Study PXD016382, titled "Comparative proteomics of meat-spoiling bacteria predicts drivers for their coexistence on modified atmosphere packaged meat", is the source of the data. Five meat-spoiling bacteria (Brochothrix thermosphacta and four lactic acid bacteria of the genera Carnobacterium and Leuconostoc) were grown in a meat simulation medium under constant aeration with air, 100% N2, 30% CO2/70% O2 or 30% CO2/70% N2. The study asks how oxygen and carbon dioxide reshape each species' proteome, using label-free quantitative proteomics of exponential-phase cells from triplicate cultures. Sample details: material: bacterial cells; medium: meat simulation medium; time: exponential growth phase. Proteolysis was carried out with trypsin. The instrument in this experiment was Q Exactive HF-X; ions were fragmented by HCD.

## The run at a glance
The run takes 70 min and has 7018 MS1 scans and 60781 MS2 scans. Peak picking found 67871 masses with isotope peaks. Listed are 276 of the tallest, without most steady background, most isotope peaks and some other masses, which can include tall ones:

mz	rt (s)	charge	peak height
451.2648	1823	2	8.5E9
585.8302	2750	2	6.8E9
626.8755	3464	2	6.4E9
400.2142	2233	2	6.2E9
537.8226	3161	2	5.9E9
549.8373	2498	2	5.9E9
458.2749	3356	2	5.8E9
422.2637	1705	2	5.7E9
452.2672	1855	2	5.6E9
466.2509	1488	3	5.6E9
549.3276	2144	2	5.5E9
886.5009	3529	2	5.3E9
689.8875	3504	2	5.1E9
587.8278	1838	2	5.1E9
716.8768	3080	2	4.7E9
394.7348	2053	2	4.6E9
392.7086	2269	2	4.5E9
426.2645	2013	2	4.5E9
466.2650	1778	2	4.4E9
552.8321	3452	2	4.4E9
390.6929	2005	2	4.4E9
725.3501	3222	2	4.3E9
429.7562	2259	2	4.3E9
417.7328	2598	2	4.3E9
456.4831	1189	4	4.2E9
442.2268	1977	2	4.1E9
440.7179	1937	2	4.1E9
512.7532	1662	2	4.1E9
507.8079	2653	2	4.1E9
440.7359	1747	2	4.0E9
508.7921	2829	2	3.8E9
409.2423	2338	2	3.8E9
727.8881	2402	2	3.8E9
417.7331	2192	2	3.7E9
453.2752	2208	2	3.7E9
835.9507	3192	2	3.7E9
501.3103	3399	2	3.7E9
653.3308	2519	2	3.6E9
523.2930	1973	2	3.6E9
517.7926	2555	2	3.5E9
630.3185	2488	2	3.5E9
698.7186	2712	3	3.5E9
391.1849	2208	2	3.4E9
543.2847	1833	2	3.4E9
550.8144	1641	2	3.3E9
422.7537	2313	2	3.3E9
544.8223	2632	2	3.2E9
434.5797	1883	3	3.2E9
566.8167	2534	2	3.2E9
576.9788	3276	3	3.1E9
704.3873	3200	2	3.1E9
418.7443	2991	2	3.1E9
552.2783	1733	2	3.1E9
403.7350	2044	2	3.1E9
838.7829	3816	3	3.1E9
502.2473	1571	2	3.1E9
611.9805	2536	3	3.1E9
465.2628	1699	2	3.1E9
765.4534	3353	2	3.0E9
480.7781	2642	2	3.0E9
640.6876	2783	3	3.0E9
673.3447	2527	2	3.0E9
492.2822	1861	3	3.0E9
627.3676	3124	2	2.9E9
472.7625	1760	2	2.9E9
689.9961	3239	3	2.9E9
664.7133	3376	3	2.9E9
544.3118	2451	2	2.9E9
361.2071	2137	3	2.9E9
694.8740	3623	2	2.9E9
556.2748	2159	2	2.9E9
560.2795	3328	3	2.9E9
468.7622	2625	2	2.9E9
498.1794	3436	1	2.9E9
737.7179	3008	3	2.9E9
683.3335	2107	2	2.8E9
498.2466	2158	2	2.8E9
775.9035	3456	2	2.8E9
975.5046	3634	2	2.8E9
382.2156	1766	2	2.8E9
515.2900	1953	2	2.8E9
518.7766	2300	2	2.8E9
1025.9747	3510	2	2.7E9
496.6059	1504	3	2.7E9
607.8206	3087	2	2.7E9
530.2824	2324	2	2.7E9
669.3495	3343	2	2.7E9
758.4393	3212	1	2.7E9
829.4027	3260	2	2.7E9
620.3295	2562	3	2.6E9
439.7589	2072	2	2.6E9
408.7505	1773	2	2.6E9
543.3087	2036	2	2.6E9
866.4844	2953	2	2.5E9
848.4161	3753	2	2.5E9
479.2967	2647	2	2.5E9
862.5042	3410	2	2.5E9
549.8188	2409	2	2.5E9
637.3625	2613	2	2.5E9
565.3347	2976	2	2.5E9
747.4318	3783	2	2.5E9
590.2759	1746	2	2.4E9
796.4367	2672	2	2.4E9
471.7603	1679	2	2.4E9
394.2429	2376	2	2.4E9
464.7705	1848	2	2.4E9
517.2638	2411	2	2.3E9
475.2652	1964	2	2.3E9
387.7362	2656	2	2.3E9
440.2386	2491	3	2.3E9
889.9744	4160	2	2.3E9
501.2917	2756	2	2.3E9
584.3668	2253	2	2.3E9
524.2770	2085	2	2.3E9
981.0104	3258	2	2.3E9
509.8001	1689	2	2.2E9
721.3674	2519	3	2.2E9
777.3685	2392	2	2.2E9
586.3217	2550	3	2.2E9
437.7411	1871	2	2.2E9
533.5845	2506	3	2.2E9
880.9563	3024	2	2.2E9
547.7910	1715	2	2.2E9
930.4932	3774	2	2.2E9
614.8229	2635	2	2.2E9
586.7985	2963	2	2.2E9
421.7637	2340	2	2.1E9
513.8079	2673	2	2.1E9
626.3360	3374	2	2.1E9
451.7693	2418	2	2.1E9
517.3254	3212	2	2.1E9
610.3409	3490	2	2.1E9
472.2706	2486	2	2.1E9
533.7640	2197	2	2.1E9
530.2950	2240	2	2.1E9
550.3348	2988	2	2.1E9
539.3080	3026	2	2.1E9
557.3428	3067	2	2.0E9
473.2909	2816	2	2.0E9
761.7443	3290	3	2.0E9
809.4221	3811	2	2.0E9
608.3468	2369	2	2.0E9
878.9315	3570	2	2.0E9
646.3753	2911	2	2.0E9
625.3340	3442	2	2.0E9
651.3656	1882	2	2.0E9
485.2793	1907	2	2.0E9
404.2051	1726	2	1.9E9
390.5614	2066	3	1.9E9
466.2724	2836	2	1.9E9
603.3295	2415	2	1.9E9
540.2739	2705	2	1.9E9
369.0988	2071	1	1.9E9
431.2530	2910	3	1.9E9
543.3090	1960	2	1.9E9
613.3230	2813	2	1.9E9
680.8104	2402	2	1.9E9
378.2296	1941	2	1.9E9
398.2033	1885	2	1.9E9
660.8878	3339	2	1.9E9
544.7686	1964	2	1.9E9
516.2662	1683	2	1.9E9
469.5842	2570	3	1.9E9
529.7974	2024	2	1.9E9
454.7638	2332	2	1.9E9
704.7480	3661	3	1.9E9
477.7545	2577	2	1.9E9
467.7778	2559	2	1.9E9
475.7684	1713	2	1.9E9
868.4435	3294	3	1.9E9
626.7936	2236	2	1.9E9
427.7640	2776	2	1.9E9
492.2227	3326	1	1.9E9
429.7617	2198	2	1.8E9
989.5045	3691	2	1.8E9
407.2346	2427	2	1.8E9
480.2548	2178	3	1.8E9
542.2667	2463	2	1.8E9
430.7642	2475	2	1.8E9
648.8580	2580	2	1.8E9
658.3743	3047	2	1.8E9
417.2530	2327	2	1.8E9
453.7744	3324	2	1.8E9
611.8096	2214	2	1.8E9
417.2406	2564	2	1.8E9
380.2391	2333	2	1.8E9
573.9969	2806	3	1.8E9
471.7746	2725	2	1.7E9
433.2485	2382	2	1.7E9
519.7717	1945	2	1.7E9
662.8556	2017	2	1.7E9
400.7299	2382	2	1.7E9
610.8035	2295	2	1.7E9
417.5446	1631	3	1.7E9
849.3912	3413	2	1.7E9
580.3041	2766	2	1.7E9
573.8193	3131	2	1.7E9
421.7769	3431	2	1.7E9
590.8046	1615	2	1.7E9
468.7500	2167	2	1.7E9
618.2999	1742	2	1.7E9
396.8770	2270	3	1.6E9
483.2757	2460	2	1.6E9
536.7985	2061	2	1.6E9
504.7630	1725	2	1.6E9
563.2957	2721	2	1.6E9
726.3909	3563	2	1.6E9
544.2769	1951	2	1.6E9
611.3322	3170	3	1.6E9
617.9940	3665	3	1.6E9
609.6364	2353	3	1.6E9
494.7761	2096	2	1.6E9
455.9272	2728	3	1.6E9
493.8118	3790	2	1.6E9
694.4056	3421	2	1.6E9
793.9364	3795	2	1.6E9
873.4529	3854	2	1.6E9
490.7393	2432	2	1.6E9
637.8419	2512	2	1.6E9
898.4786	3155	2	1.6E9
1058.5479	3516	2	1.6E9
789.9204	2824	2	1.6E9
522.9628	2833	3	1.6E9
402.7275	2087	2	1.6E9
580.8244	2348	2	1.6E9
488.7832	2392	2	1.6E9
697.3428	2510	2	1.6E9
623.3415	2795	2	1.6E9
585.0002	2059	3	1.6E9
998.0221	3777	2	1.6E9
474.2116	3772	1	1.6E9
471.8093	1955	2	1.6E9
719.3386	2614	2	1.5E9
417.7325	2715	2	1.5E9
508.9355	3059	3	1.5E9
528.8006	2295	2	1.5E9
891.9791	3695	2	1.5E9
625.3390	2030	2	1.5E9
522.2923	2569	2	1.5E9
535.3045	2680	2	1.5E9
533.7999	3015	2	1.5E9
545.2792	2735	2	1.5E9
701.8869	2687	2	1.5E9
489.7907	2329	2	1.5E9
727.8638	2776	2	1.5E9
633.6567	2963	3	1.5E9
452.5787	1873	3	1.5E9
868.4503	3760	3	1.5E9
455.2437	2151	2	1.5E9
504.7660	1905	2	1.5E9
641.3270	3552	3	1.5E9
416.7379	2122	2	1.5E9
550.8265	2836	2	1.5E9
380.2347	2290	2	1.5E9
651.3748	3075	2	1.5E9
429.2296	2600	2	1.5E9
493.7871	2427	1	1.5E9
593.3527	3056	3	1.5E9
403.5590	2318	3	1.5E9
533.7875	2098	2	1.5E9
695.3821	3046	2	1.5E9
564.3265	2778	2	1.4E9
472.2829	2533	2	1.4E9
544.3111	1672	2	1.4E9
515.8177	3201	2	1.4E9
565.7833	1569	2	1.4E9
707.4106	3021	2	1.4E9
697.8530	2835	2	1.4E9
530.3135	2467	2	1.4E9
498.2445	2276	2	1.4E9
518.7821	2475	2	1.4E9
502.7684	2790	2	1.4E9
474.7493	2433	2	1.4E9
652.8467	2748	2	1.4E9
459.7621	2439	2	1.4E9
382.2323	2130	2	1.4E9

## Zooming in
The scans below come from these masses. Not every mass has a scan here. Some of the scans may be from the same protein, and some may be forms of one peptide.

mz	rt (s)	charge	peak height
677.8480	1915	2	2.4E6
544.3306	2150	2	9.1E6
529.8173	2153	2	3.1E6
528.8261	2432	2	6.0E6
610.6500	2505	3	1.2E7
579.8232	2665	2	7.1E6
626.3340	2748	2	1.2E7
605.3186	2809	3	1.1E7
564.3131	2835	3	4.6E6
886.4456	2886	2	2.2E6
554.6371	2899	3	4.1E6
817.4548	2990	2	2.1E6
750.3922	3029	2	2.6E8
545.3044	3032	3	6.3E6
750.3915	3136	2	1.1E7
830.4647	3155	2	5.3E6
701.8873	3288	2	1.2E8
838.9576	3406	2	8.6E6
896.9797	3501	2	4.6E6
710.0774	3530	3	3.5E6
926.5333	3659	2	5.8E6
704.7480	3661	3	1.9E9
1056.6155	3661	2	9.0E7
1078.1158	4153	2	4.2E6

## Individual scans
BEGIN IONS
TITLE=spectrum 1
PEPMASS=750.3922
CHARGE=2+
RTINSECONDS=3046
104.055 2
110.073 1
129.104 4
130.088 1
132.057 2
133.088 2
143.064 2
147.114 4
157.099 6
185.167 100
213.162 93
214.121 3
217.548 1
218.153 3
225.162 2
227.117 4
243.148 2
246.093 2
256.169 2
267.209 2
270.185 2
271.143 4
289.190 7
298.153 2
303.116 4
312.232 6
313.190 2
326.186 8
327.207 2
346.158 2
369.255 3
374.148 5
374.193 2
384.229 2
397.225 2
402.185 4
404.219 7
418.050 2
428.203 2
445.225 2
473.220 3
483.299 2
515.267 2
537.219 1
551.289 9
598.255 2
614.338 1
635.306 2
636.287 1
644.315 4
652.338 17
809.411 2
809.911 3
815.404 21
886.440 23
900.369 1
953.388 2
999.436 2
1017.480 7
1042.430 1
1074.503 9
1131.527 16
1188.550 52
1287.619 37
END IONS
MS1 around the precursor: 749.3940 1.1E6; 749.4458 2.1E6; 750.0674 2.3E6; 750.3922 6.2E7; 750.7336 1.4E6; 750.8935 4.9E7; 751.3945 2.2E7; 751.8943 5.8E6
Match: VIVGGGMAYTFDAAK (confidence 99%)
Source protein: Phosphoglycerate kinase (pgk, A0AB35G0F9)
Explained peaks: 104.055 is immonium M, 129.104 is y1-H2O, 130.088 is y1-NH3, 147.114 is y1, 157.099 is internal-VG, 185.167 is a2, 213.162 is b2, 214.121 is internal-VGG, 218.153 is y2, 246.093 is internal-GGM, 270.185 is internal-IVG, 271.143 is internal-VGGG, 289.190 is y3, 303.116 is internal-GGGM, 312.232 is b3, 327.207 is internal-IVGG, 369.255 is b4, 404.219 is y4, 483.299 is b6, 551.289 is y5, 614.338 is b7, 635.306 is y6-NH3, 644.315 is y13^2, 652.338 is y6, 815.404 is y7, 886.440 is y8, 1017.480 is y9, 1074.503 is y10, 1131.527 is y11, 1188.550 is y12, 1287.619 is y13

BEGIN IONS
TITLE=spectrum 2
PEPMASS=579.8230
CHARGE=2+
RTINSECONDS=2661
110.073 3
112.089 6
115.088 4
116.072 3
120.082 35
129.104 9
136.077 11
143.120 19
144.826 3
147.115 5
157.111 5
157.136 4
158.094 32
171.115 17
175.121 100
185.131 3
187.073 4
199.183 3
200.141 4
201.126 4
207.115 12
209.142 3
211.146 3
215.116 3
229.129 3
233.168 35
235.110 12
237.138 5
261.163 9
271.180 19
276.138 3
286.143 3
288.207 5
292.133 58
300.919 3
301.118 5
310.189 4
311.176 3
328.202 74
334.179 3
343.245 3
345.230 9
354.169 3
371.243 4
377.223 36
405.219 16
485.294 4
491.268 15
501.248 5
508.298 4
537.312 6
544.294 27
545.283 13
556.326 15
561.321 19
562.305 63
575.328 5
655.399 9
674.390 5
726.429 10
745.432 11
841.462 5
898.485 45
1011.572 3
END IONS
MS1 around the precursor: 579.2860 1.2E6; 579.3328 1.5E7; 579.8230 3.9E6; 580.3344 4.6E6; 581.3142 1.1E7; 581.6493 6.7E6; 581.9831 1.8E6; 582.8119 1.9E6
Match: FLGDAVANPVR (confidence 99%)
Source protein: Phosphoglycerate kinase (pgk, A0AB35G0F9)
Explained peaks: 112.089 is immonium R-NH3, 120.082 is immonium F, 143.120 is internal-LG-CO, 157.111 is y1-H2O, 158.094 is y1-NH3, 171.115 is internal-LG, 175.121 is y1, 187.073 is internal-DA, 233.168 is a2, 261.163 is b2, 286.143 is internal-LGD, 311.176 is internal-NPV, 328.202 is y6^2, 371.243 is y3, 556.326 is y5, 655.399 is y6, 726.429 is y7, 841.462 is y8, 898.485 is y9, 1011.572 is y10

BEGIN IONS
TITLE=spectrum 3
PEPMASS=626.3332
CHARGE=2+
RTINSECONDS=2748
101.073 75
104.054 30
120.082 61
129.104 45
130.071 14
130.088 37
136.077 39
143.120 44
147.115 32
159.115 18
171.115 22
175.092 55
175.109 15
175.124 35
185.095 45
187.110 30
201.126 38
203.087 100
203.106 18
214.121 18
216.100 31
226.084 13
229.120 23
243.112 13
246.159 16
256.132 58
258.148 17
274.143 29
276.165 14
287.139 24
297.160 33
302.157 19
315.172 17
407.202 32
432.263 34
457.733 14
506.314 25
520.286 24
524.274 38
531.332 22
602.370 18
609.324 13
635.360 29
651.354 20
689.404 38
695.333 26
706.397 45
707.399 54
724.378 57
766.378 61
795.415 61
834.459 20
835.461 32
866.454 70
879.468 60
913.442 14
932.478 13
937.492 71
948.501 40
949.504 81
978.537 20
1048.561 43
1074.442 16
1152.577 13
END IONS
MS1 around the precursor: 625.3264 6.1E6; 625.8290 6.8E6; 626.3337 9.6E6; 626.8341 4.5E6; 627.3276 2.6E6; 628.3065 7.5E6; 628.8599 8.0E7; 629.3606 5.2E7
Match: VSQAAAGFLMEK (confidence 99%)
Source protein: Phosphoglycerate kinase (pgk, A0AB35G0F9)
Explained peaks: 101.073 is immonium Q, 104.054 is immonium M, 120.082 is immonium F, 129.104 is y1-H2O, 130.088 is y1-NH3, 147.115 is y1, 159.115 is a2, 187.110 is b2, 214.121 is internal-AAA, 258.148 is y2-H2O, 287.139 is internal-SQA, 297.160 is b3-H2O, 315.172 is b3, 407.202 is y3, 520.286 is y4, 524.274 is y10-H2O^2, 724.378 is y6, 795.415 is y7, 866.454 is y8, 937.492 is y9, 1152.577 is y11

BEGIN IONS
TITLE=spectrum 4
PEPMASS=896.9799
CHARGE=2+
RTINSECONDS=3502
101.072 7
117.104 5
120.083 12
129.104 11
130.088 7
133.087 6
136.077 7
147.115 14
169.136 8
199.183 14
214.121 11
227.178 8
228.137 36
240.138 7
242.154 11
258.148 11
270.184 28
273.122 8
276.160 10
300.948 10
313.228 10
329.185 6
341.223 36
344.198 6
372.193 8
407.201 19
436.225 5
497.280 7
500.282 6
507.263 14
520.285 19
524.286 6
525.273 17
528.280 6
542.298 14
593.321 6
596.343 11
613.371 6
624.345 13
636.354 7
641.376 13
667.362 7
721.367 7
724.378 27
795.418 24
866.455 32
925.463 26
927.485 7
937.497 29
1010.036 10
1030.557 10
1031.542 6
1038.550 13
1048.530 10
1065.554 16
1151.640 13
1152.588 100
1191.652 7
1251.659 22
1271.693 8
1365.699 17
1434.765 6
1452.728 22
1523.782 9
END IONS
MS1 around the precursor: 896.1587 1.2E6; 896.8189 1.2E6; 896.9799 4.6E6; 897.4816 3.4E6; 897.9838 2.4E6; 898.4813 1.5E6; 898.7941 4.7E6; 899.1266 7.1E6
Compared with scan 3, this peptide measures about 541.29 Da heavier. Shared peaks include that scan's y1, y3, y4, y6, y7, y8, y9 and y11.
Match: VGIASNVSQAAAGFLMEK (confidence 99%)
Source protein: Phosphoglycerate kinase (pgk, A0AB35G0F9)
Explained peaks: 101.072 is immonium Q, 120.083 is immonium F, 129.104 is a2, 130.088 is y1-NH3, 147.115 is y1, 214.121 is internal-NV, 242.154 is internal-GIA, 258.148 is y2-H2O, 270.184 is b3, 273.122 is internal-ASN, 276.160 is y2, 313.228 is a4, 329.185 is internal-GIAS, 341.223 is b4, 372.193 is internal-ASNV, 407.201 is y3, 520.285 is y4, 524.286 is b6-H2O, 525.273 is b6-NH3, 542.298 is b6, 613.371 is a7, 624.345 is b7-NH3, 641.376 is b7, 667.362 is y5, 724.378 is y6, 795.418 is y7, 866.455 is y8, 937.497 is y9, 1048.530 is y10-NH3, 1065.554 is y10, 1152.588 is y11, 1251.659 is y12, 1365.699 is y13, 1452.728 is y14, 1523.782 is y15

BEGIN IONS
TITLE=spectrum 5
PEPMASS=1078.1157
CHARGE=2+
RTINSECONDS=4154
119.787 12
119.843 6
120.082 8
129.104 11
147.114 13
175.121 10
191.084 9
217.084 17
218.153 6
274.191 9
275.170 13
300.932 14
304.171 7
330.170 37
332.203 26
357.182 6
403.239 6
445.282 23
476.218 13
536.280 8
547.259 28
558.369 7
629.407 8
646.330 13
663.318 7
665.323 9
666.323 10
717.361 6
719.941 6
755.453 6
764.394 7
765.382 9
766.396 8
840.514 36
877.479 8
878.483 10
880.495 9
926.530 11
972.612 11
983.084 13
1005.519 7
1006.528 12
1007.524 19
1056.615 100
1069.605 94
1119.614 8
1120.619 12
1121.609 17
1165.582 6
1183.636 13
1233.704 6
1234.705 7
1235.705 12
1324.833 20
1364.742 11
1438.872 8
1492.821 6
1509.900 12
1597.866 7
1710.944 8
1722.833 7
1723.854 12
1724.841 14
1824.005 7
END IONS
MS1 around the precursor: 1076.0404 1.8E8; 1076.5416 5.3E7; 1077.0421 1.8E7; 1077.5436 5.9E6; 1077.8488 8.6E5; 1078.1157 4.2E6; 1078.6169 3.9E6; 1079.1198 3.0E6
Match: [+43.0058]-FLGDAVANPVRPFVAIIGGAK (confidence 90%)
Source protein: Phosphoglycerate kinase (pgk, A0AB35G0F9)
Explained peaks: 120.082 is immonium F, 129.104 is y1-H2O, 147.114 is y1, 191.084 is b1, 218.153 is y2, 275.170 is y3, 304.171 is b2, 332.203 is y4, 357.182 is internal-LGDA, 445.282 is y5, 476.218 is b4, 547.259 is b5, 558.369 is y6, 629.407 is y7, 646.330 is b6, 717.361 is b7, 719.941 is y14^2, 755.453 is y15^2, 840.514 is y17^2, 926.530 is y19^2, 972.612 is y10, 983.084 is y20^2, 1069.605 is precursor-NH3^2, 1183.636 is b11, 1324.833 is y13, 1438.872 is y14, 1509.900 is y15, 1597.866 is b15, 1710.944 is b16, 1824.005 is b17

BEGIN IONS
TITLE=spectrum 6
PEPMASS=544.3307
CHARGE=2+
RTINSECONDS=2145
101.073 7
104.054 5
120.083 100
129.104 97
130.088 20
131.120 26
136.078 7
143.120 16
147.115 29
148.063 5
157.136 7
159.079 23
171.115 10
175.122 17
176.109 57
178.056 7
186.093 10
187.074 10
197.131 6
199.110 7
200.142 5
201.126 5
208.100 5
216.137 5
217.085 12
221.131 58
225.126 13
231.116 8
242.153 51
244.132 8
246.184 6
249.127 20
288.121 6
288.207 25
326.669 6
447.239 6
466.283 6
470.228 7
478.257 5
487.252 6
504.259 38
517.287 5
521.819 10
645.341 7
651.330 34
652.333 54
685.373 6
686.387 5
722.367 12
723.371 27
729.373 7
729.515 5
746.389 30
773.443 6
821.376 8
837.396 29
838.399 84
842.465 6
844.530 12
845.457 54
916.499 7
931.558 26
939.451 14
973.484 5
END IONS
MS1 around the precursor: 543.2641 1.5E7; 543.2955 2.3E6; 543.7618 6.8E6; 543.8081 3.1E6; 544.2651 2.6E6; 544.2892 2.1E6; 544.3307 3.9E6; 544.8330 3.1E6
Match: [+57.0215]-VSDKIEIVK (confidence 70%)
Source protein: Phosphoglycerate kinase (pgk, A0AB35G0F9), if the peptide is right
Explained peaks: 129.104 is a1, 130.088 is y1-NH3, 147.115 is y1, 216.137 is a2, 244.132 is b2, 246.184 is y2, 466.283 is y8^2, 470.228 is b4-NH3, 842.465 is b7, 844.530 is y7, 931.558 is y8

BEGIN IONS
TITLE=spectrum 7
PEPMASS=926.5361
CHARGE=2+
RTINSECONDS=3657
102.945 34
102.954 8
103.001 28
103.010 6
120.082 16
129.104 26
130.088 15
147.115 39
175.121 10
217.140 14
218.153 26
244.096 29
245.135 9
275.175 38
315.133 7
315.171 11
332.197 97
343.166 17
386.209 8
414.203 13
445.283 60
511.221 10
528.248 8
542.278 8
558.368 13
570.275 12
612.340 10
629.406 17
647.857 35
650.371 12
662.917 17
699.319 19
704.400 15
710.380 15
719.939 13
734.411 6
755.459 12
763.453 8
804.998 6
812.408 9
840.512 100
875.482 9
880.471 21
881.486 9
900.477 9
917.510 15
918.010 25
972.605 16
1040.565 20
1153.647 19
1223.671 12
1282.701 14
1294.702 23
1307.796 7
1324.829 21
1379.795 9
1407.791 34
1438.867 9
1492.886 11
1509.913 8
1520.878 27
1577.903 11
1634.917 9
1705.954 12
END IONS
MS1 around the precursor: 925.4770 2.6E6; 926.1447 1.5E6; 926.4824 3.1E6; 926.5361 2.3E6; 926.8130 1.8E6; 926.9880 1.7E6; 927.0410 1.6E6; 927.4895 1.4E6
Against scan 5, the neutral mass is about 303.16 Da lighter. Shared peaks include that scan's y7, y10, y13, y14, y14^2, y15, y15^2 and y17^2. Shifted by that mass: that scan's b5 to 244.096 (b3 here), b6 to 343.166 (b4 here), b7 to 414.203 (b5 here), b11 to 880.471 (b9 here), b15 to 1294.702 (b13 here).
Match: GDAVANPVRPFVAIIGGAK (confidence 99%)
Source protein: Phosphoglycerate kinase (pgk, A0AB35G0F9)
Explained peaks: 120.082 is immonium F, 129.104 is y1-H2O, 130.088 is y1-NH3, 147.115 is y1, 218.153 is y2, 244.096 is b3, 275.175 is y3, 315.171 is y4-NH3, 332.197 is y4, 343.166 is b4, 386.209 is a5, 414.203 is b5, 445.283 is y5, 511.221 is b6-NH3, 528.248 is b6, 558.368 is y6, 612.340 is b12^2, 629.406 is y7, 647.857 is b13^2, 662.917 is y13^2, 704.400 is b14^2, 719.939 is y14^2, 755.459 is y15^2, 804.998 is y16^2, 840.512 is y17^2, 880.471 is b9, 972.605 is y10, 1223.671 is b12, 1294.702 is b13, 1307.796 is y13-NH3, 1324.829 is y13, 1379.795 is a14, 1407.791 is b14, 1438.867 is y14, 1492.886 is y15-NH3, 1509.913 is y15, 1520.878 is b15, 1577.903 is b16, 1634.917 is b17, 1705.954 is b18

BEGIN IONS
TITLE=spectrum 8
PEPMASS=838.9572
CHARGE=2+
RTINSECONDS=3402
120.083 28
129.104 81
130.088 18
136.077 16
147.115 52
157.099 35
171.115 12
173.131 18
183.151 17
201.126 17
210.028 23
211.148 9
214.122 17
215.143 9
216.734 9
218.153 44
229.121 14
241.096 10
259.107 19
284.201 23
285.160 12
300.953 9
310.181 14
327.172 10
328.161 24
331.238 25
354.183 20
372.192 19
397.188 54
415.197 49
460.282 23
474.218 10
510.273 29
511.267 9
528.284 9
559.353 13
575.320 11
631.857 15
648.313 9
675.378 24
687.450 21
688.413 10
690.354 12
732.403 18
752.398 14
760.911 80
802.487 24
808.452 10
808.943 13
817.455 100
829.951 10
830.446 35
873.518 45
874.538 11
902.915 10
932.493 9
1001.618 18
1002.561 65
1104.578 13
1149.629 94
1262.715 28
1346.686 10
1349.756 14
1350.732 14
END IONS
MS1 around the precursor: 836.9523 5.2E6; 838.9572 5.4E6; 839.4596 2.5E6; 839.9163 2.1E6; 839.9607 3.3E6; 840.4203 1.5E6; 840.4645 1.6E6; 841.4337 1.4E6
Match: [+43.0058]-IGNSLFEADKVELAK (confidence 90%)
Source protein: Phosphoglycerate kinase (pgk, A0AB35G0F9)
Explained peaks: 120.083 is immonium F, 129.104 is a1, 130.088 is y1-NH3, 147.115 is y1, 157.099 is b1, 201.126 is y2-NH3, 214.122 is b2, 218.153 is y2, 229.121 is internal-VE, 241.096 is internal-GNS-H2O, 259.107 is internal-GNS, 331.238 is y3, 372.192 is internal-GNSL, 397.188 is b4-H2O, 415.197 is b4, 460.282 is y4, 510.273 is b5-H2O, 528.284 is b5, 559.353 is y5, 575.320 is y10^2, 631.857 is y11^2, 675.378 is y12^2, 687.450 is y6, 732.403 is y13^2, 752.398 is y14-NH3^2, 760.911 is y14^2, 829.951 is precursor-H2O^2, 830.446 is precursor-NH3^2, 873.518 is y8, 1002.561 is y9, 1149.629 is y10, 1262.715 is y11, 1346.686 is b12, 1349.756 is y12

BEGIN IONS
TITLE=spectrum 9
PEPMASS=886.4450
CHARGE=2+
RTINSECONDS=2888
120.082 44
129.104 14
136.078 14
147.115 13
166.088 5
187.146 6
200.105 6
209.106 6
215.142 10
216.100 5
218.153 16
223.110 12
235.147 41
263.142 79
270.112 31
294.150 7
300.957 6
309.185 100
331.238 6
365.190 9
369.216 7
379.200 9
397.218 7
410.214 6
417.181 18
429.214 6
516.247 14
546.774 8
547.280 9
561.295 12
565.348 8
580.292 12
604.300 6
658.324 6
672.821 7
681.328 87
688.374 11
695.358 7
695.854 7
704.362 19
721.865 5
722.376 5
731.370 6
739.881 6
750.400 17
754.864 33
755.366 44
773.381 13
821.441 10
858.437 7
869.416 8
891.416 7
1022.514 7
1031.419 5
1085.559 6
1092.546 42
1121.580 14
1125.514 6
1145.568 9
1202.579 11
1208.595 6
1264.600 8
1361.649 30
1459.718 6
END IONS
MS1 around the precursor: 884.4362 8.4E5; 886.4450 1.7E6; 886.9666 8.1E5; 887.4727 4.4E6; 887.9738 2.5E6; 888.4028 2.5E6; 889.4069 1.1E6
Match: AHASNVGIASNVSQAAAGF (confidence 99%)
Source protein: Phosphoglycerate kinase (pgk, A0AB35G0F9)
Explained peaks: 120.082 is immonium F, 166.088 is y1, 209.106 is b2, 223.110 is y2, 294.150 is y3, 365.190 is y4, 561.295 is b12^2, 580.292 is b6, 695.358 is b15-H2O^2, 695.854 is b15-NH3^2, 704.362 is b15^2, 731.370 is b16-NH3^2, 739.881 is b16^2, 750.400 is b8, 821.441 is b9, 1022.514 is b11, 1121.580 is b12

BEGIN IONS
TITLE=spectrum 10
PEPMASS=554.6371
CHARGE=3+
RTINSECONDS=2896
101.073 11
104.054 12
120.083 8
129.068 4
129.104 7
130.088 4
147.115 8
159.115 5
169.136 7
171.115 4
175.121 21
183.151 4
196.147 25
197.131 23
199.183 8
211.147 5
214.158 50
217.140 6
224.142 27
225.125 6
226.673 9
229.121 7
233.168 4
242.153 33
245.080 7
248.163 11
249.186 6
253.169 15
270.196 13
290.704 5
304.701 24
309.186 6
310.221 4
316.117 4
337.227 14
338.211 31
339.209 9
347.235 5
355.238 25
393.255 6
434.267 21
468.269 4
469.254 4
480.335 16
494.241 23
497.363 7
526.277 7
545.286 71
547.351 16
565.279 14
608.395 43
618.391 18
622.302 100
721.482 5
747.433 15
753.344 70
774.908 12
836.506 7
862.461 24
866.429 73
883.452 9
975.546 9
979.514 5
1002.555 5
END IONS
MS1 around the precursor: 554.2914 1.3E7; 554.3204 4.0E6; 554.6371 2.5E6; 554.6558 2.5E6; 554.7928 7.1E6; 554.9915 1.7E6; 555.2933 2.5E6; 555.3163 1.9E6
Match: none found

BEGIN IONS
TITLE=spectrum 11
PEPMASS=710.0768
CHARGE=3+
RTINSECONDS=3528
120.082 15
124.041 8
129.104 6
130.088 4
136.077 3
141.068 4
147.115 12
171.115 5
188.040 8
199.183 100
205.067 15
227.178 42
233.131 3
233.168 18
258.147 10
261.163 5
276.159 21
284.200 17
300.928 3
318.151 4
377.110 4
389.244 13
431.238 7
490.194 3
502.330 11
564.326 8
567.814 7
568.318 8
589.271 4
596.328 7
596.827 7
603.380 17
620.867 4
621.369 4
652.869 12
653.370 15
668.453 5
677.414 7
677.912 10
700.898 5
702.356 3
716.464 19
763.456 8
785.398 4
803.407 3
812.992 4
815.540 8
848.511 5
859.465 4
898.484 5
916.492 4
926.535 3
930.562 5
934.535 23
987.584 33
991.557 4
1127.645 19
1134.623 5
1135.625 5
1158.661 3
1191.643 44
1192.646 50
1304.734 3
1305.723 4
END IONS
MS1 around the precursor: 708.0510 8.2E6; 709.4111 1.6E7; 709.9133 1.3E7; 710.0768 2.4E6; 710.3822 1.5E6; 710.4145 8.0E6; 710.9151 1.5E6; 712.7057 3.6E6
Match: FLGDAVANPVRP[+15.9949]FVAIIGGAK (confidence 15%); FLGDAVANP[+15.9949]VRPFVAIIGGAK (confidence 15%)
Too few site-determining ions to place the modification firmly.
Source protein: Phosphoglycerate kinase (pgk, A0AB35G0F9), if the peptide is right
Explained peaks for the first candidate: 120.082 is immonium F, 129.104 is y1-H2O, 130.088 is y1-NH3, 147.115 is y1, 233.168 is a2, 258.147 is y3-NH3, 261.163 is b2, 763.456 is y15^2, 812.992 is y16^2, 848.511 is y17^2, 934.535 is y19^2, 991.557 is b20^2

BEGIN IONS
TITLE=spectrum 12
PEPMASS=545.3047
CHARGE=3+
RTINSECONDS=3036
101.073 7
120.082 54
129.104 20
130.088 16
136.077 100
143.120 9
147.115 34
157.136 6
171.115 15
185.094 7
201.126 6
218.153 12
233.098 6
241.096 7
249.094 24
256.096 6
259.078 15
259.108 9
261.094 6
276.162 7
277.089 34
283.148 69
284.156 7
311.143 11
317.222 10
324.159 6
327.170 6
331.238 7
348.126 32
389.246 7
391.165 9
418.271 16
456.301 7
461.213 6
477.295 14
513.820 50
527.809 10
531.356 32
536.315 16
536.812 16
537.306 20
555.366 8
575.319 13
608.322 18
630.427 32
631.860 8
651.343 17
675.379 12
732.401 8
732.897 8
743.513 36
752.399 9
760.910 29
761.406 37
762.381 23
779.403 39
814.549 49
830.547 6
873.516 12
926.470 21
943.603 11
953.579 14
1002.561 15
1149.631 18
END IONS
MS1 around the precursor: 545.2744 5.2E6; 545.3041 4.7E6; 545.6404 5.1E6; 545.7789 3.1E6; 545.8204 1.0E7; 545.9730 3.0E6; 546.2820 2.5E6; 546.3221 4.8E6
Relative to scan 8, the neutral mass is about 43.01 Da lighter. The peaks in common include that scan's y8, y9, y10, y10^2, y11^2, y12^2, y13^2 and y14^2. Moved by the same mass: scan 8's b2 to 171.115.
Match: IGNSLFEADKVELAK (confidence 99%)
Source protein: Phosphoglycerate kinase (pgk, A0AB35G0F9)
Explained peaks: 120.082 is immonium F, 129.104 is y1-H2O, 130.088 is y1-NH3, 143.120 is a2, 147.115 is y1, 171.115 is b2, 201.126 is y2-NH3, 218.153 is y2, 241.096 is internal-GNS-H2O, 259.108 is internal-GNS, 331.238 is y3, 575.319 is y10^2, 631.860 is y11^2, 675.379 is y12^2, 732.401 is y13^2, 732.897 is y13^2+i, 752.399 is y14-NH3^2, 760.910 is y14^2, 761.406 is y14^2+i, 873.516 is y8, 1002.561 is y9, 1149.631 is y10
Looks chimeric with: M[+15.9949]EALVLTGIK (2+, m/z 545.82): 277.089 is b2, 317.222 is y3, 348.126 is b3, 418.271 is y4, 461.213 is b4, 531.356 is y5, 630.427 is y6, 743.513 is y7, 814.549 is y8

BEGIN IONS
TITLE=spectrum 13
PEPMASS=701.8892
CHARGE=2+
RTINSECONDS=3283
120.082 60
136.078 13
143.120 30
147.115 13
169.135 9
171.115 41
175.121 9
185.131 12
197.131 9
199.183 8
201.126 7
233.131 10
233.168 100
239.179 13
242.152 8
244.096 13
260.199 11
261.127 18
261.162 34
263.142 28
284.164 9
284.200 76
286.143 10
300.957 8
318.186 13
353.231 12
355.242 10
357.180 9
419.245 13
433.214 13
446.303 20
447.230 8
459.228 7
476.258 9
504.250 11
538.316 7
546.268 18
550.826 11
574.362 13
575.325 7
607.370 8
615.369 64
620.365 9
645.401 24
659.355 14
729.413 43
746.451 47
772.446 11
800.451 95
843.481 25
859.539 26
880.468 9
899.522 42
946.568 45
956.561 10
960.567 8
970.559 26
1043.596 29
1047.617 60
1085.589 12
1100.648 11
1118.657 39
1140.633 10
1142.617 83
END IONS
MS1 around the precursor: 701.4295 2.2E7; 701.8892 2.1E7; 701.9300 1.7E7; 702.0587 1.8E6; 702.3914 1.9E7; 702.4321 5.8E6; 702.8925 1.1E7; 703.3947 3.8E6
Relative to scan 2, this peptide measures about 244.13 Da heavier. The peaks in common include scan 2's b2. Shifted by that mass: scan 2's y1 to 419.245 (y3 here), y3 to 615.369 (y5 here), y5 to 800.451 (y7 here), y6 to 899.522 (y8 here), y7 to 970.559 (y9 here).
Match: FLGDAVANPVRPF (confidence 99%)
Source protein: Phosphoglycerate kinase (pgk, A0AB35G0F9)
Explained peaks: 120.082 is immonium F, 143.120 is internal-LG-CO, 169.135 is internal-PV-CO, 171.115 is internal-LG, 197.131 is internal-PV, 233.168 is a2, 242.152 is internal-AVA, 244.096 is internal-GDA, 261.162 is b2, 263.142 is y2, 286.143 is internal-LGD, 318.186 is b3, 353.231 is internal-PVR, 357.180 is internal-LGDA, 419.245 is y3, 433.214 is b4, 476.258 is a5, 504.250 is b5, 615.369 is y5, 729.413 is y6, 800.451 is y7, 899.522 is y8, 970.559 is y9, 1085.589 is y10, 1140.633 is b11, 1142.617 is y11

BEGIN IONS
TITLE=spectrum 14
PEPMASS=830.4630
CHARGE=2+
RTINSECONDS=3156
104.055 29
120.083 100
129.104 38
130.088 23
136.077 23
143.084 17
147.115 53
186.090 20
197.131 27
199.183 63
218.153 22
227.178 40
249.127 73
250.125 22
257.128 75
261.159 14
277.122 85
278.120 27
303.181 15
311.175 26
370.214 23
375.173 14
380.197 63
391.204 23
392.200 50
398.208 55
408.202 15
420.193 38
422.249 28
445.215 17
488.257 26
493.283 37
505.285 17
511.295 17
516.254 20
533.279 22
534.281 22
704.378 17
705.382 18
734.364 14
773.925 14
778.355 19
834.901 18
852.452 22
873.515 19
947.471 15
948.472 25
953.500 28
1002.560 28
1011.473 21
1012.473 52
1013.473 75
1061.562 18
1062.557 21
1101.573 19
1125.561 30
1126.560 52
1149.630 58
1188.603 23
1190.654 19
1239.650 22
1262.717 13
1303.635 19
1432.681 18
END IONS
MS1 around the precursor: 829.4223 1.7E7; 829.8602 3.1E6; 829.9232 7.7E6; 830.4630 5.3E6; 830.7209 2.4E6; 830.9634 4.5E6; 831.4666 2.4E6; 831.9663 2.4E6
Relative to scan 12, the neutral mass is about 26.02 Da heavier. Recurring here: scan 12's y1, y2, y8, y9 and y10. Moved by the same mass: scan 12's b2 to 197.131.
Match: [+26.0157]-IGNSLFEADKVELAK (confidence 75%)
Source protein: Phosphoglycerate kinase (pgk, A0AB35G0F9), if the peptide is right
Explained peaks: 120.083 is immonium F, 129.104 is y1-H2O, 130.088 is y1-NH3, 147.115 is y1, 197.131 is b2, 218.153 is y2, 311.175 is b3, 370.214 is a4, 380.197 is b4-H2O, 398.208 is b4, 493.283 is b5-H2O, 511.295 is b5, 873.515 is y8, 1002.560 is y9, 1101.573 is b10, 1149.630 is y10, 1262.717 is y11

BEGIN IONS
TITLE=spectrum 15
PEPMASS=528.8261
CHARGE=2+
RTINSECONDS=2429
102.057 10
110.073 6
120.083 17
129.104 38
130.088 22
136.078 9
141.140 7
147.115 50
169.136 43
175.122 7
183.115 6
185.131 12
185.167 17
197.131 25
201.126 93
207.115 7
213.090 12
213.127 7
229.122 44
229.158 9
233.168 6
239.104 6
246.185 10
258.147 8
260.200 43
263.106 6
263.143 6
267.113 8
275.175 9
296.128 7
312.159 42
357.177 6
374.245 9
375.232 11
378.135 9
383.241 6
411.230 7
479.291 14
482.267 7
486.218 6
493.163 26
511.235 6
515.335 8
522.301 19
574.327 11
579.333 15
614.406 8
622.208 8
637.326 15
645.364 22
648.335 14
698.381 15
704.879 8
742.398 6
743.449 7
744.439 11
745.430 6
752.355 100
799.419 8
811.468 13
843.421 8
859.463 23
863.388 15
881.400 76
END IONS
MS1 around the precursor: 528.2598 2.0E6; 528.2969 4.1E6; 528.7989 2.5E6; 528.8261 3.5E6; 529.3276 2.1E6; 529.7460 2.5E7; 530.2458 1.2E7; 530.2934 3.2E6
Match: none found

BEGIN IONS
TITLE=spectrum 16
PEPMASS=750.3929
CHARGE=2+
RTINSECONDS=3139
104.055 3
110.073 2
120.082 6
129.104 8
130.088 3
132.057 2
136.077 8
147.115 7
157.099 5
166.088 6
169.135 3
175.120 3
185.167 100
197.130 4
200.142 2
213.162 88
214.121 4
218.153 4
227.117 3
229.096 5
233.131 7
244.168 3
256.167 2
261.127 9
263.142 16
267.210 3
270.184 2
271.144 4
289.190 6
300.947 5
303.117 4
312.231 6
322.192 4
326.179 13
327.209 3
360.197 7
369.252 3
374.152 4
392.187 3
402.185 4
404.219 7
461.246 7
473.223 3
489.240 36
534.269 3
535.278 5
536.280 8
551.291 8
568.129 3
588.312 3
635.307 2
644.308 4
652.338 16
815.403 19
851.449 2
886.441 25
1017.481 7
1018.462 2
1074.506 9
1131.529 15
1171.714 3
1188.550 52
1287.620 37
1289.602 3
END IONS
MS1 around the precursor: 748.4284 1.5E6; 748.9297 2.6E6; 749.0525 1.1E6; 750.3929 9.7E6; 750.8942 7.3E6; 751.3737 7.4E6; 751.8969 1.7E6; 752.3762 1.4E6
Same precursor as scan 1, but 2 min later. The peaks in common include scan 1's y7, y8, y9, y10, y11, y12, y13 and y13^2.
Match: VIVGGGMAYTFDAAK (confidence 99%)
Source protein: Phosphoglycerate kinase (pgk, A0AB35G0F9)
Explained peaks: 104.055 is immonium M, 120.082 is immonium F, 129.104 is y1-H2O, 130.088 is y1-NH3, 136.077 is immonium Y, 147.115 is y1, 157.099 is internal-VG, 185.167 is a2, 200.142 is y2-H2O, 213.162 is b2, 214.121 is internal-VGG, 218.153 is y2, 270.184 is internal-IVG, 271.144 is internal-VGGG, 289.190 is y3, 303.117 is internal-GGGM, 312.231 is b3, 327.209 is internal-IVGG, 369.252 is b4, 404.219 is y4, 551.291 is y5, 635.307 is y6-NH3, 644.308 is y13^2, 652.338 is y6, 815.403 is y7, 886.441 is y8, 1017.481 is y9, 1074.506 is y10, 1131.529 is y11, 1188.550 is y12, 1287.620 is y13

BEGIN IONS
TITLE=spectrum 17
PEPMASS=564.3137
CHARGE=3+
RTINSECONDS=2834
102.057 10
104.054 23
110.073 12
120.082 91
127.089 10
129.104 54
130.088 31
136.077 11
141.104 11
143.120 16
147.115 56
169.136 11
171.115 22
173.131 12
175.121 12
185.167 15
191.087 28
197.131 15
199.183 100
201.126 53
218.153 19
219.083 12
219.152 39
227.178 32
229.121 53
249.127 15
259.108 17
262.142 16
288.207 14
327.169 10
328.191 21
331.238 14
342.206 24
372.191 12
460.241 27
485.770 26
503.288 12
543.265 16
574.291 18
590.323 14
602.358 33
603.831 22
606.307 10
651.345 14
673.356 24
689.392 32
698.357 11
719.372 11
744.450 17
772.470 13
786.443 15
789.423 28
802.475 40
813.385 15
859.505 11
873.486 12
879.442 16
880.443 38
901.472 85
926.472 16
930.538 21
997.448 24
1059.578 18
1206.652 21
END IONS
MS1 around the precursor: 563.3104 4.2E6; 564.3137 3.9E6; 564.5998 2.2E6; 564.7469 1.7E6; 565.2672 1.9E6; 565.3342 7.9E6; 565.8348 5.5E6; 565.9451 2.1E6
Match: IGNSLFEADK[+57.0215]VELAK (confidence 40%); IGNSLFEAD[+57.0215]KVELAK (confidence 15%); IGNSLFEADKVE[+57.0215]LAK (confidence 15%)
Too few site-determining ions to place the modification firmly.
Source protein: Phosphoglycerate kinase (pgk, A0AB35G0F9), if the peptide is right
Explained peaks for the first candidate: 102.057 is immonium E, 120.082 is immonium F, 129.104 is y1-H2O, 130.088 is y1-NH3, 143.120 is a2, 147.115 is y1, 171.115 is b2, 201.126 is y2-NH3, 218.153 is y2, 259.108 is internal-GNS, 331.238 is y3, 342.206 is internal-VEL, 372.191 is b4, 603.831 is y10^2, 789.423 is y14^2, 859.505 is y7, 930.538 is y8, 1059.578 is y9, 1206.652 is y10

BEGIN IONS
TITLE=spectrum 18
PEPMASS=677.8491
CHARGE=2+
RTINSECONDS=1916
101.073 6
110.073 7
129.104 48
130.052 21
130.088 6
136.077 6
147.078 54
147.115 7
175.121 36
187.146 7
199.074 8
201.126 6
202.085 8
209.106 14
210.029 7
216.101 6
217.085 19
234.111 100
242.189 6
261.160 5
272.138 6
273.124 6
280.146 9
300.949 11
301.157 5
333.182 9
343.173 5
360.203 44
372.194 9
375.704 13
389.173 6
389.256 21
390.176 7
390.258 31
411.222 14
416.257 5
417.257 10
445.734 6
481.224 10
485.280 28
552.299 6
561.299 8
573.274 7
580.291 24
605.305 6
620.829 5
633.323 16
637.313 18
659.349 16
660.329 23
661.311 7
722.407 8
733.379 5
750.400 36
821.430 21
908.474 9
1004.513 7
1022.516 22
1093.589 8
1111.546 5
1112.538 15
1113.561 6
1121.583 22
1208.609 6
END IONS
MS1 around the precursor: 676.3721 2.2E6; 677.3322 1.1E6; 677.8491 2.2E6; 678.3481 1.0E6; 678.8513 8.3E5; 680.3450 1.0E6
Compared with scan 9, this peptide measures about 417.19 Da lighter. The peaks in common include that scan's b2, b6, b8, b9, b11, b12 and b12^2.
Match: AHASNVGIASNVSQ (confidence 99%)
Source protein: Phosphoglycerate kinase (pgk, A0AB35G0F9)
Explained peaks: 101.073 is immonium Q, 110.073 is immonium H, 130.052 is y1-NH3, 147.078 is y1, 202.085 is internal-SN, 209.106 is b2, 216.101 is y2-H2O, 217.085 is y2-NH3, 234.111 is y2, 273.124 is internal-ASN, 280.146 is b3, 301.157 is internal-SNV, 333.182 is y3, 372.194 is internal-ASNV, 375.704 is b8^2, 411.222 is b9^2, 445.734 is b10-H2O^2, 481.224 is b5, 552.299 is a6, 561.299 is b12^2, 580.291 is b6, 605.305 is y6, 633.323 is y13-H2O^2, 637.313 is b7, 722.407 is a8, 733.379 is b8-NH3, 750.400 is b8, 821.430 is b9, 908.474 is b10, 1004.513 is b11-H2O, 1022.516 is b11, 1093.589 is a12, 1121.583 is b12, 1208.609 is b13

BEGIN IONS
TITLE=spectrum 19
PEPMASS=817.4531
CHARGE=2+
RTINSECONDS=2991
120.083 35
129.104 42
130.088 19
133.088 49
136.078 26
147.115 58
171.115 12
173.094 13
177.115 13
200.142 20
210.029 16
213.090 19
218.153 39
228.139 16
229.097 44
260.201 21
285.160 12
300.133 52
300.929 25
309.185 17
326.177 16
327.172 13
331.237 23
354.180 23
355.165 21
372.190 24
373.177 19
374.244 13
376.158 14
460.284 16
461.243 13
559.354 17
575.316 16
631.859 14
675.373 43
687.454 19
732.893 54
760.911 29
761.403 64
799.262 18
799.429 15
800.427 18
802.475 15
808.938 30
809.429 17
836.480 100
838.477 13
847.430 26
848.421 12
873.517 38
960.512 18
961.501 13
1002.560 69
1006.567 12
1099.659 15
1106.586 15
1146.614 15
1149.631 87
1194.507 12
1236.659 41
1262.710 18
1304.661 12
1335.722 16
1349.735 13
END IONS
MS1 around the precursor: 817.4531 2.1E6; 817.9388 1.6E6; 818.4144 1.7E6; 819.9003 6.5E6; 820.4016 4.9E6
Same neutral mass as scan 12, in a different charge state. The peaks in common include scan 12's y3, y8, y9, y10, y10^2, y11^2, y12^2 and y14^2.
Match: IGNSLFEADKVELAK (confidence 99%)
Source protein: Phosphoglycerate kinase (pgk, A0AB35G0F9)
Explained peaks: 120.083 is immonium F, 129.104 is y1-H2O, 130.088 is y1-NH3, 147.115 is y1, 171.115 is b2, 200.142 is y2-H2O, 218.153 is y2, 285.160 is b3, 331.237 is y3, 354.180 is b4-H2O, 355.165 is b4-NH3, 372.190 is b4, 460.284 is y4, 461.243 is internal-LFEA, 559.354 is y5, 575.316 is y10^2, 631.859 is y11^2, 675.373 is y12^2, 687.454 is y6, 760.911 is y14^2, 761.403 is b7, 802.475 is y7, 808.938 is precursor-NH3^2, 873.517 is y8, 1002.560 is y9, 1149.631 is y10, 1262.710 is y11, 1349.735 is y12
Looks chimeric with: LPDYSVITADNADIK (2+, m/z 817.93): 260.201 is y2, 326.177 is b3, 847.430 is y8, 960.512 is b9, 1146.614 is y11

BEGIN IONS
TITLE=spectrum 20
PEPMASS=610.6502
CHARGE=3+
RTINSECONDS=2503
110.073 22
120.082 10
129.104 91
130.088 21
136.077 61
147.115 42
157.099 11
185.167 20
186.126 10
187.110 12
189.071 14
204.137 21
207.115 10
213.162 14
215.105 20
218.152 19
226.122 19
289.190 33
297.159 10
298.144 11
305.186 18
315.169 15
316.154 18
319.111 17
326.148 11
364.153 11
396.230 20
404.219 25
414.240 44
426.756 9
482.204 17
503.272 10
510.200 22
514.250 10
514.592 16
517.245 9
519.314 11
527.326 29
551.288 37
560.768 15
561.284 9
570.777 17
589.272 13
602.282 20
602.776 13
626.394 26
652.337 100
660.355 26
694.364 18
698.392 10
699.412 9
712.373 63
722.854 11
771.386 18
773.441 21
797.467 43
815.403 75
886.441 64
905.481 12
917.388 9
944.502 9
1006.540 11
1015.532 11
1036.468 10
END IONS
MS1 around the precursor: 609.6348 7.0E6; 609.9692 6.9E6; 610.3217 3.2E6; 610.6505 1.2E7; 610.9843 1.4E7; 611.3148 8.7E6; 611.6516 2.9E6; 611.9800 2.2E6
Compared with scan 16, this peptide measures about 330.16 Da heavier. The peaks in common include scan 16's y1, y2, y3, y4, y5, y6, y7 and y8.
Match: ADKVIVGGGM[+15.9949]AYTFDAAK (confidence 99%)
Source protein: Phosphoglycerate kinase (pgk, A0AB35G0F9)
Explained peaks: 120.082 is immonium F, 129.104 is y1-H2O, 130.088 is y1-NH3, 136.077 is immonium Y, 147.115 is y1, 157.099 is internal-VG, 185.167 is internal-VI-CO, 213.162 is internal-VI, 218.152 is y2, 289.190 is y3, 297.159 is b3-H2O, 298.144 is b3-NH3, 305.186 is b6-NH3^2, 315.169 is b3, 319.111 is internal-GGGM[+15.9949], 364.153 is internal-TFD, 396.230 is b4-H2O, 404.219 is y4, 414.240 is b4, 517.245 is y9^2, 527.326 is b5, 551.288 is y5, 570.777 is y12-CH4SO^2, 602.776 is y12^2, 626.394 is b6, 652.337 is y6, 797.467 is b9, 815.403 is y7, 886.441 is y8, 944.502 is b10, 1015.532 is b11

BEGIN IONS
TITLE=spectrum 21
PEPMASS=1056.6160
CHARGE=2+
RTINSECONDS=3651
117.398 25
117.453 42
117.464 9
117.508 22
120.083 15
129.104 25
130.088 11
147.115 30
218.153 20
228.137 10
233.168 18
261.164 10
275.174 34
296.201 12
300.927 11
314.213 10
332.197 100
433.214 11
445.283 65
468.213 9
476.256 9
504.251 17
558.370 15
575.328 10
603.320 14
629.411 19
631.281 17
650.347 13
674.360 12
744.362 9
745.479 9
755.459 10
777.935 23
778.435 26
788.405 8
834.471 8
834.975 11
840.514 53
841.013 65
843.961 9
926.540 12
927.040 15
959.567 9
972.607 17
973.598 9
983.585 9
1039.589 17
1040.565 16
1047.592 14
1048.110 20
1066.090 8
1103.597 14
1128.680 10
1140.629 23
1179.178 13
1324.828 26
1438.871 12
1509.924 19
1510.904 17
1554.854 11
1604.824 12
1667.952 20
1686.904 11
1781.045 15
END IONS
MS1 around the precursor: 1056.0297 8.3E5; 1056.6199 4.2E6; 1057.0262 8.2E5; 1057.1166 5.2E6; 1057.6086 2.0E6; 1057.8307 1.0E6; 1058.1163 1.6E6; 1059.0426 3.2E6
Compared with scan 5, the neutral mass is about 43.00 Da lighter. Shared peaks include that scan's y7, y10, y13, y14, y15, y15^2, y17^2 and y19^2. Shifted by that mass: scan 5's b2 to 261.164, b4 to 433.214, b5 to 504.251, b6 to 603.320, b7 to 674.360.
Match: FLGDAVANPVRPFVAIIGGAK (confidence 99%)
Source protein: Phosphoglycerate kinase (pgk, A0AB35G0F9)
Explained peaks: 120.083 is immonium F, 129.104 is y1-H2O, 130.088 is y1-NH3, 147.115 is y1, 218.153 is y2, 228.137 is internal-IGG, 233.168 is a2, 261.164 is b2, 275.174 is y3, 332.197 is y4, 433.214 is b4, 445.283 is y5, 476.256 is a5, 504.251 is b5, 558.370 is y6, 575.328 is a6, 603.320 is b6, 629.411 is y7, 674.360 is b7, 755.459 is y15^2, 777.935 is b15^2, 778.435 is b15^2+i, 788.405 is b8, 834.471 is b16^2, 834.975 is b16^2+i, 840.514 is y17^2, 841.013 is y17^2+i, 926.540 is y19^2, 927.040 is y19^2+i, 972.607 is y10, 1048.110 is precursor-NH3^2, 1140.629 is b11, 1324.828 is y13, 1438.871 is y14, 1509.924 is y15, 1554.854 is b15, 1667.952 is b16, 1781.045 is b17

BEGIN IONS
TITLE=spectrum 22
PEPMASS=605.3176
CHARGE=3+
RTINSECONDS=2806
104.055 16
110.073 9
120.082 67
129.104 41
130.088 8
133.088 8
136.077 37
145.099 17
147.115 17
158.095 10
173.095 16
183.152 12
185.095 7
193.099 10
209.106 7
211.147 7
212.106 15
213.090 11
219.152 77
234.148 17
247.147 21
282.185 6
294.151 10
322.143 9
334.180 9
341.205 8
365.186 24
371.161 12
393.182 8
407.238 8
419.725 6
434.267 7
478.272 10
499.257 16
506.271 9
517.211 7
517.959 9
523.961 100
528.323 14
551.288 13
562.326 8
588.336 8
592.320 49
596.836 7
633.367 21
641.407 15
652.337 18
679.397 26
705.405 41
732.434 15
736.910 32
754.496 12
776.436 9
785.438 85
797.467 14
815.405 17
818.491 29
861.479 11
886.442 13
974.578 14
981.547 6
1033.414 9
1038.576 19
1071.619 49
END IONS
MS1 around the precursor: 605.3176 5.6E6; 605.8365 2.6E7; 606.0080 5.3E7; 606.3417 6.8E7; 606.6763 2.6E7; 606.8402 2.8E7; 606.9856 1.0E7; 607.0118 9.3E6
Against scan 20, the neutral mass is about 16.00 Da lighter. Shared peaks include that scan's b9, y1, y5, y6, y7 and y8.
Match: ADKVIVGGGMAYTFDAAK (confidence 90%)
Source protein: Phosphoglycerate kinase (pgk, A0AB35G0F9)
Explained peaks: 104.055 is immonium M, 120.082 is immonium F, 129.104 is y1-H2O, 130.088 is y1-NH3, 136.077 is immonium Y, 145.099 is y3^2, 147.115 is y1, 551.288 is y5, 652.337 is y6, 797.467 is b9, 815.405 is y7, 886.442 is y8
Looks chimeric with: VFPDGTKPIEVAQSISK (3+, m/z 606.01): 234.148 is y2, 247.147 is b2, 434.267 is y4, 562.326 is y5, 633.367 is y6, 732.434 is y7, 861.479 is y8, 1071.619 is y10

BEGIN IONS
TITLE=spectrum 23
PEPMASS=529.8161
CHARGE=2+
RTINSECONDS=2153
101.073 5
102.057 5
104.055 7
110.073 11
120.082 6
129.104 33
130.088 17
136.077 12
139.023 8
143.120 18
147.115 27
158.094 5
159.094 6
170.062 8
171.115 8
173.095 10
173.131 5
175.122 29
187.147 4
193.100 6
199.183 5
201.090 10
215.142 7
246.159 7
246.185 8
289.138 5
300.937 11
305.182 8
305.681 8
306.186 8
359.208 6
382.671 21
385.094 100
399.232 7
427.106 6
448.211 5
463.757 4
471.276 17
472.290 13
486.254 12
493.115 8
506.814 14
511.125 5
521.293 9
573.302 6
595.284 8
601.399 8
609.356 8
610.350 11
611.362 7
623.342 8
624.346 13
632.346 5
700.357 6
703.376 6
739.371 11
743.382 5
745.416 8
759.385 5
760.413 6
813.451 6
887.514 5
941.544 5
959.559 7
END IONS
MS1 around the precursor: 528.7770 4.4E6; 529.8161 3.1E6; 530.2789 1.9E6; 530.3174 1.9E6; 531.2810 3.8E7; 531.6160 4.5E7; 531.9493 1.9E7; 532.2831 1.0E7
Match: VS[+27.9949]DKIEIVK (confidence 85%)
Source protein: Phosphoglycerate kinase (pgk, A0AB35G0F9)
Explained peaks: 102.057 is immonium E, 129.104 is y1-H2O, 130.088 is y1-NH3, 147.115 is y1, 246.185 is y2, 471.276 is y4-NH3, 521.293 is precursor-NH3^2, 601.399 is y5, 700.357 is b6, 813.451 is b7, 941.544 is y8-H2O, 959.559 is y8

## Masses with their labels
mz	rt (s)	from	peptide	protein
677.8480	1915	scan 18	AHASNVGIASNVSQ	pgk
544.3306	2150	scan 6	[+57.0215]-VSDKIEIVK (uncertain)	pgk, if the peptide is right
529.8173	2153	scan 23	VS[+27.9949]DKIEIVK	pgk
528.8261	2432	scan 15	unknown	-
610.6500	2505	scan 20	ADKVIVGGGM[+15.9949]AYTFDAAK	pgk
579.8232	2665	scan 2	FLGDAVANPVR	pgk
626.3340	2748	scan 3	VSQAAAGFLMEK	pgk
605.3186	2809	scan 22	ADKVIVGGGMAYTFDAAK	pgk
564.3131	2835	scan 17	IGNSLFEADK[+57.0215]VELAK (only a guess)	pgk, if the peptide is right
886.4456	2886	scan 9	AHASNVGIASNVSQAAAGF	pgk
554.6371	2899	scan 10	unknown	-
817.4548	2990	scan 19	IGNSLFEADKVELAK	pgk
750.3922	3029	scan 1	VIVGGGMAYTFDAAK	pgk
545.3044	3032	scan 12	IGNSLFEADKVELAK	pgk
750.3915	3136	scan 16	VIVGGGMAYTFDAAK	pgk
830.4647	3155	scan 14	[+26.0157]-IGNSLFEADKVELAK (uncertain)	pgk, if the peptide is right
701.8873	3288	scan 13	FLGDAVANPVRPF	pgk
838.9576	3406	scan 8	[+43.0058]-IGNSLFEADKVELAK	pgk
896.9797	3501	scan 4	VGIASNVSQAAAGFLMEK	pgk
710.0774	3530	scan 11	FLGDAVANPVRP[+15.9949]FVAIIGGAK (only a guess)	pgk, if the peptide is right
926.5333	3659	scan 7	GDAVANPVRPFVAIIGGAK	pgk
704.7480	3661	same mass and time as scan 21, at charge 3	FLGDAVANPVRPFVAIIGGAK	pgk
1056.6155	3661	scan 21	FLGDAVANPVRPFVAIIGGAK	pgk
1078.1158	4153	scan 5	[+43.0058]-FLGDAVANPVRPFVAIIGGAK	pgk

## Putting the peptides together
- Scans 1, 2, 3, 4, 5, 7, 8, 9, 12, 13, 16, 18, 19, 20, 21, 22 and 23: 12 peptides of Phosphoglycerate kinase (pgk, A0AB35G0F9). These scans cover residues 162-184, 188-217, 223-240 and 244-258 of its 405 residues. Scans 6, 11, 14 and 17 may belong here too.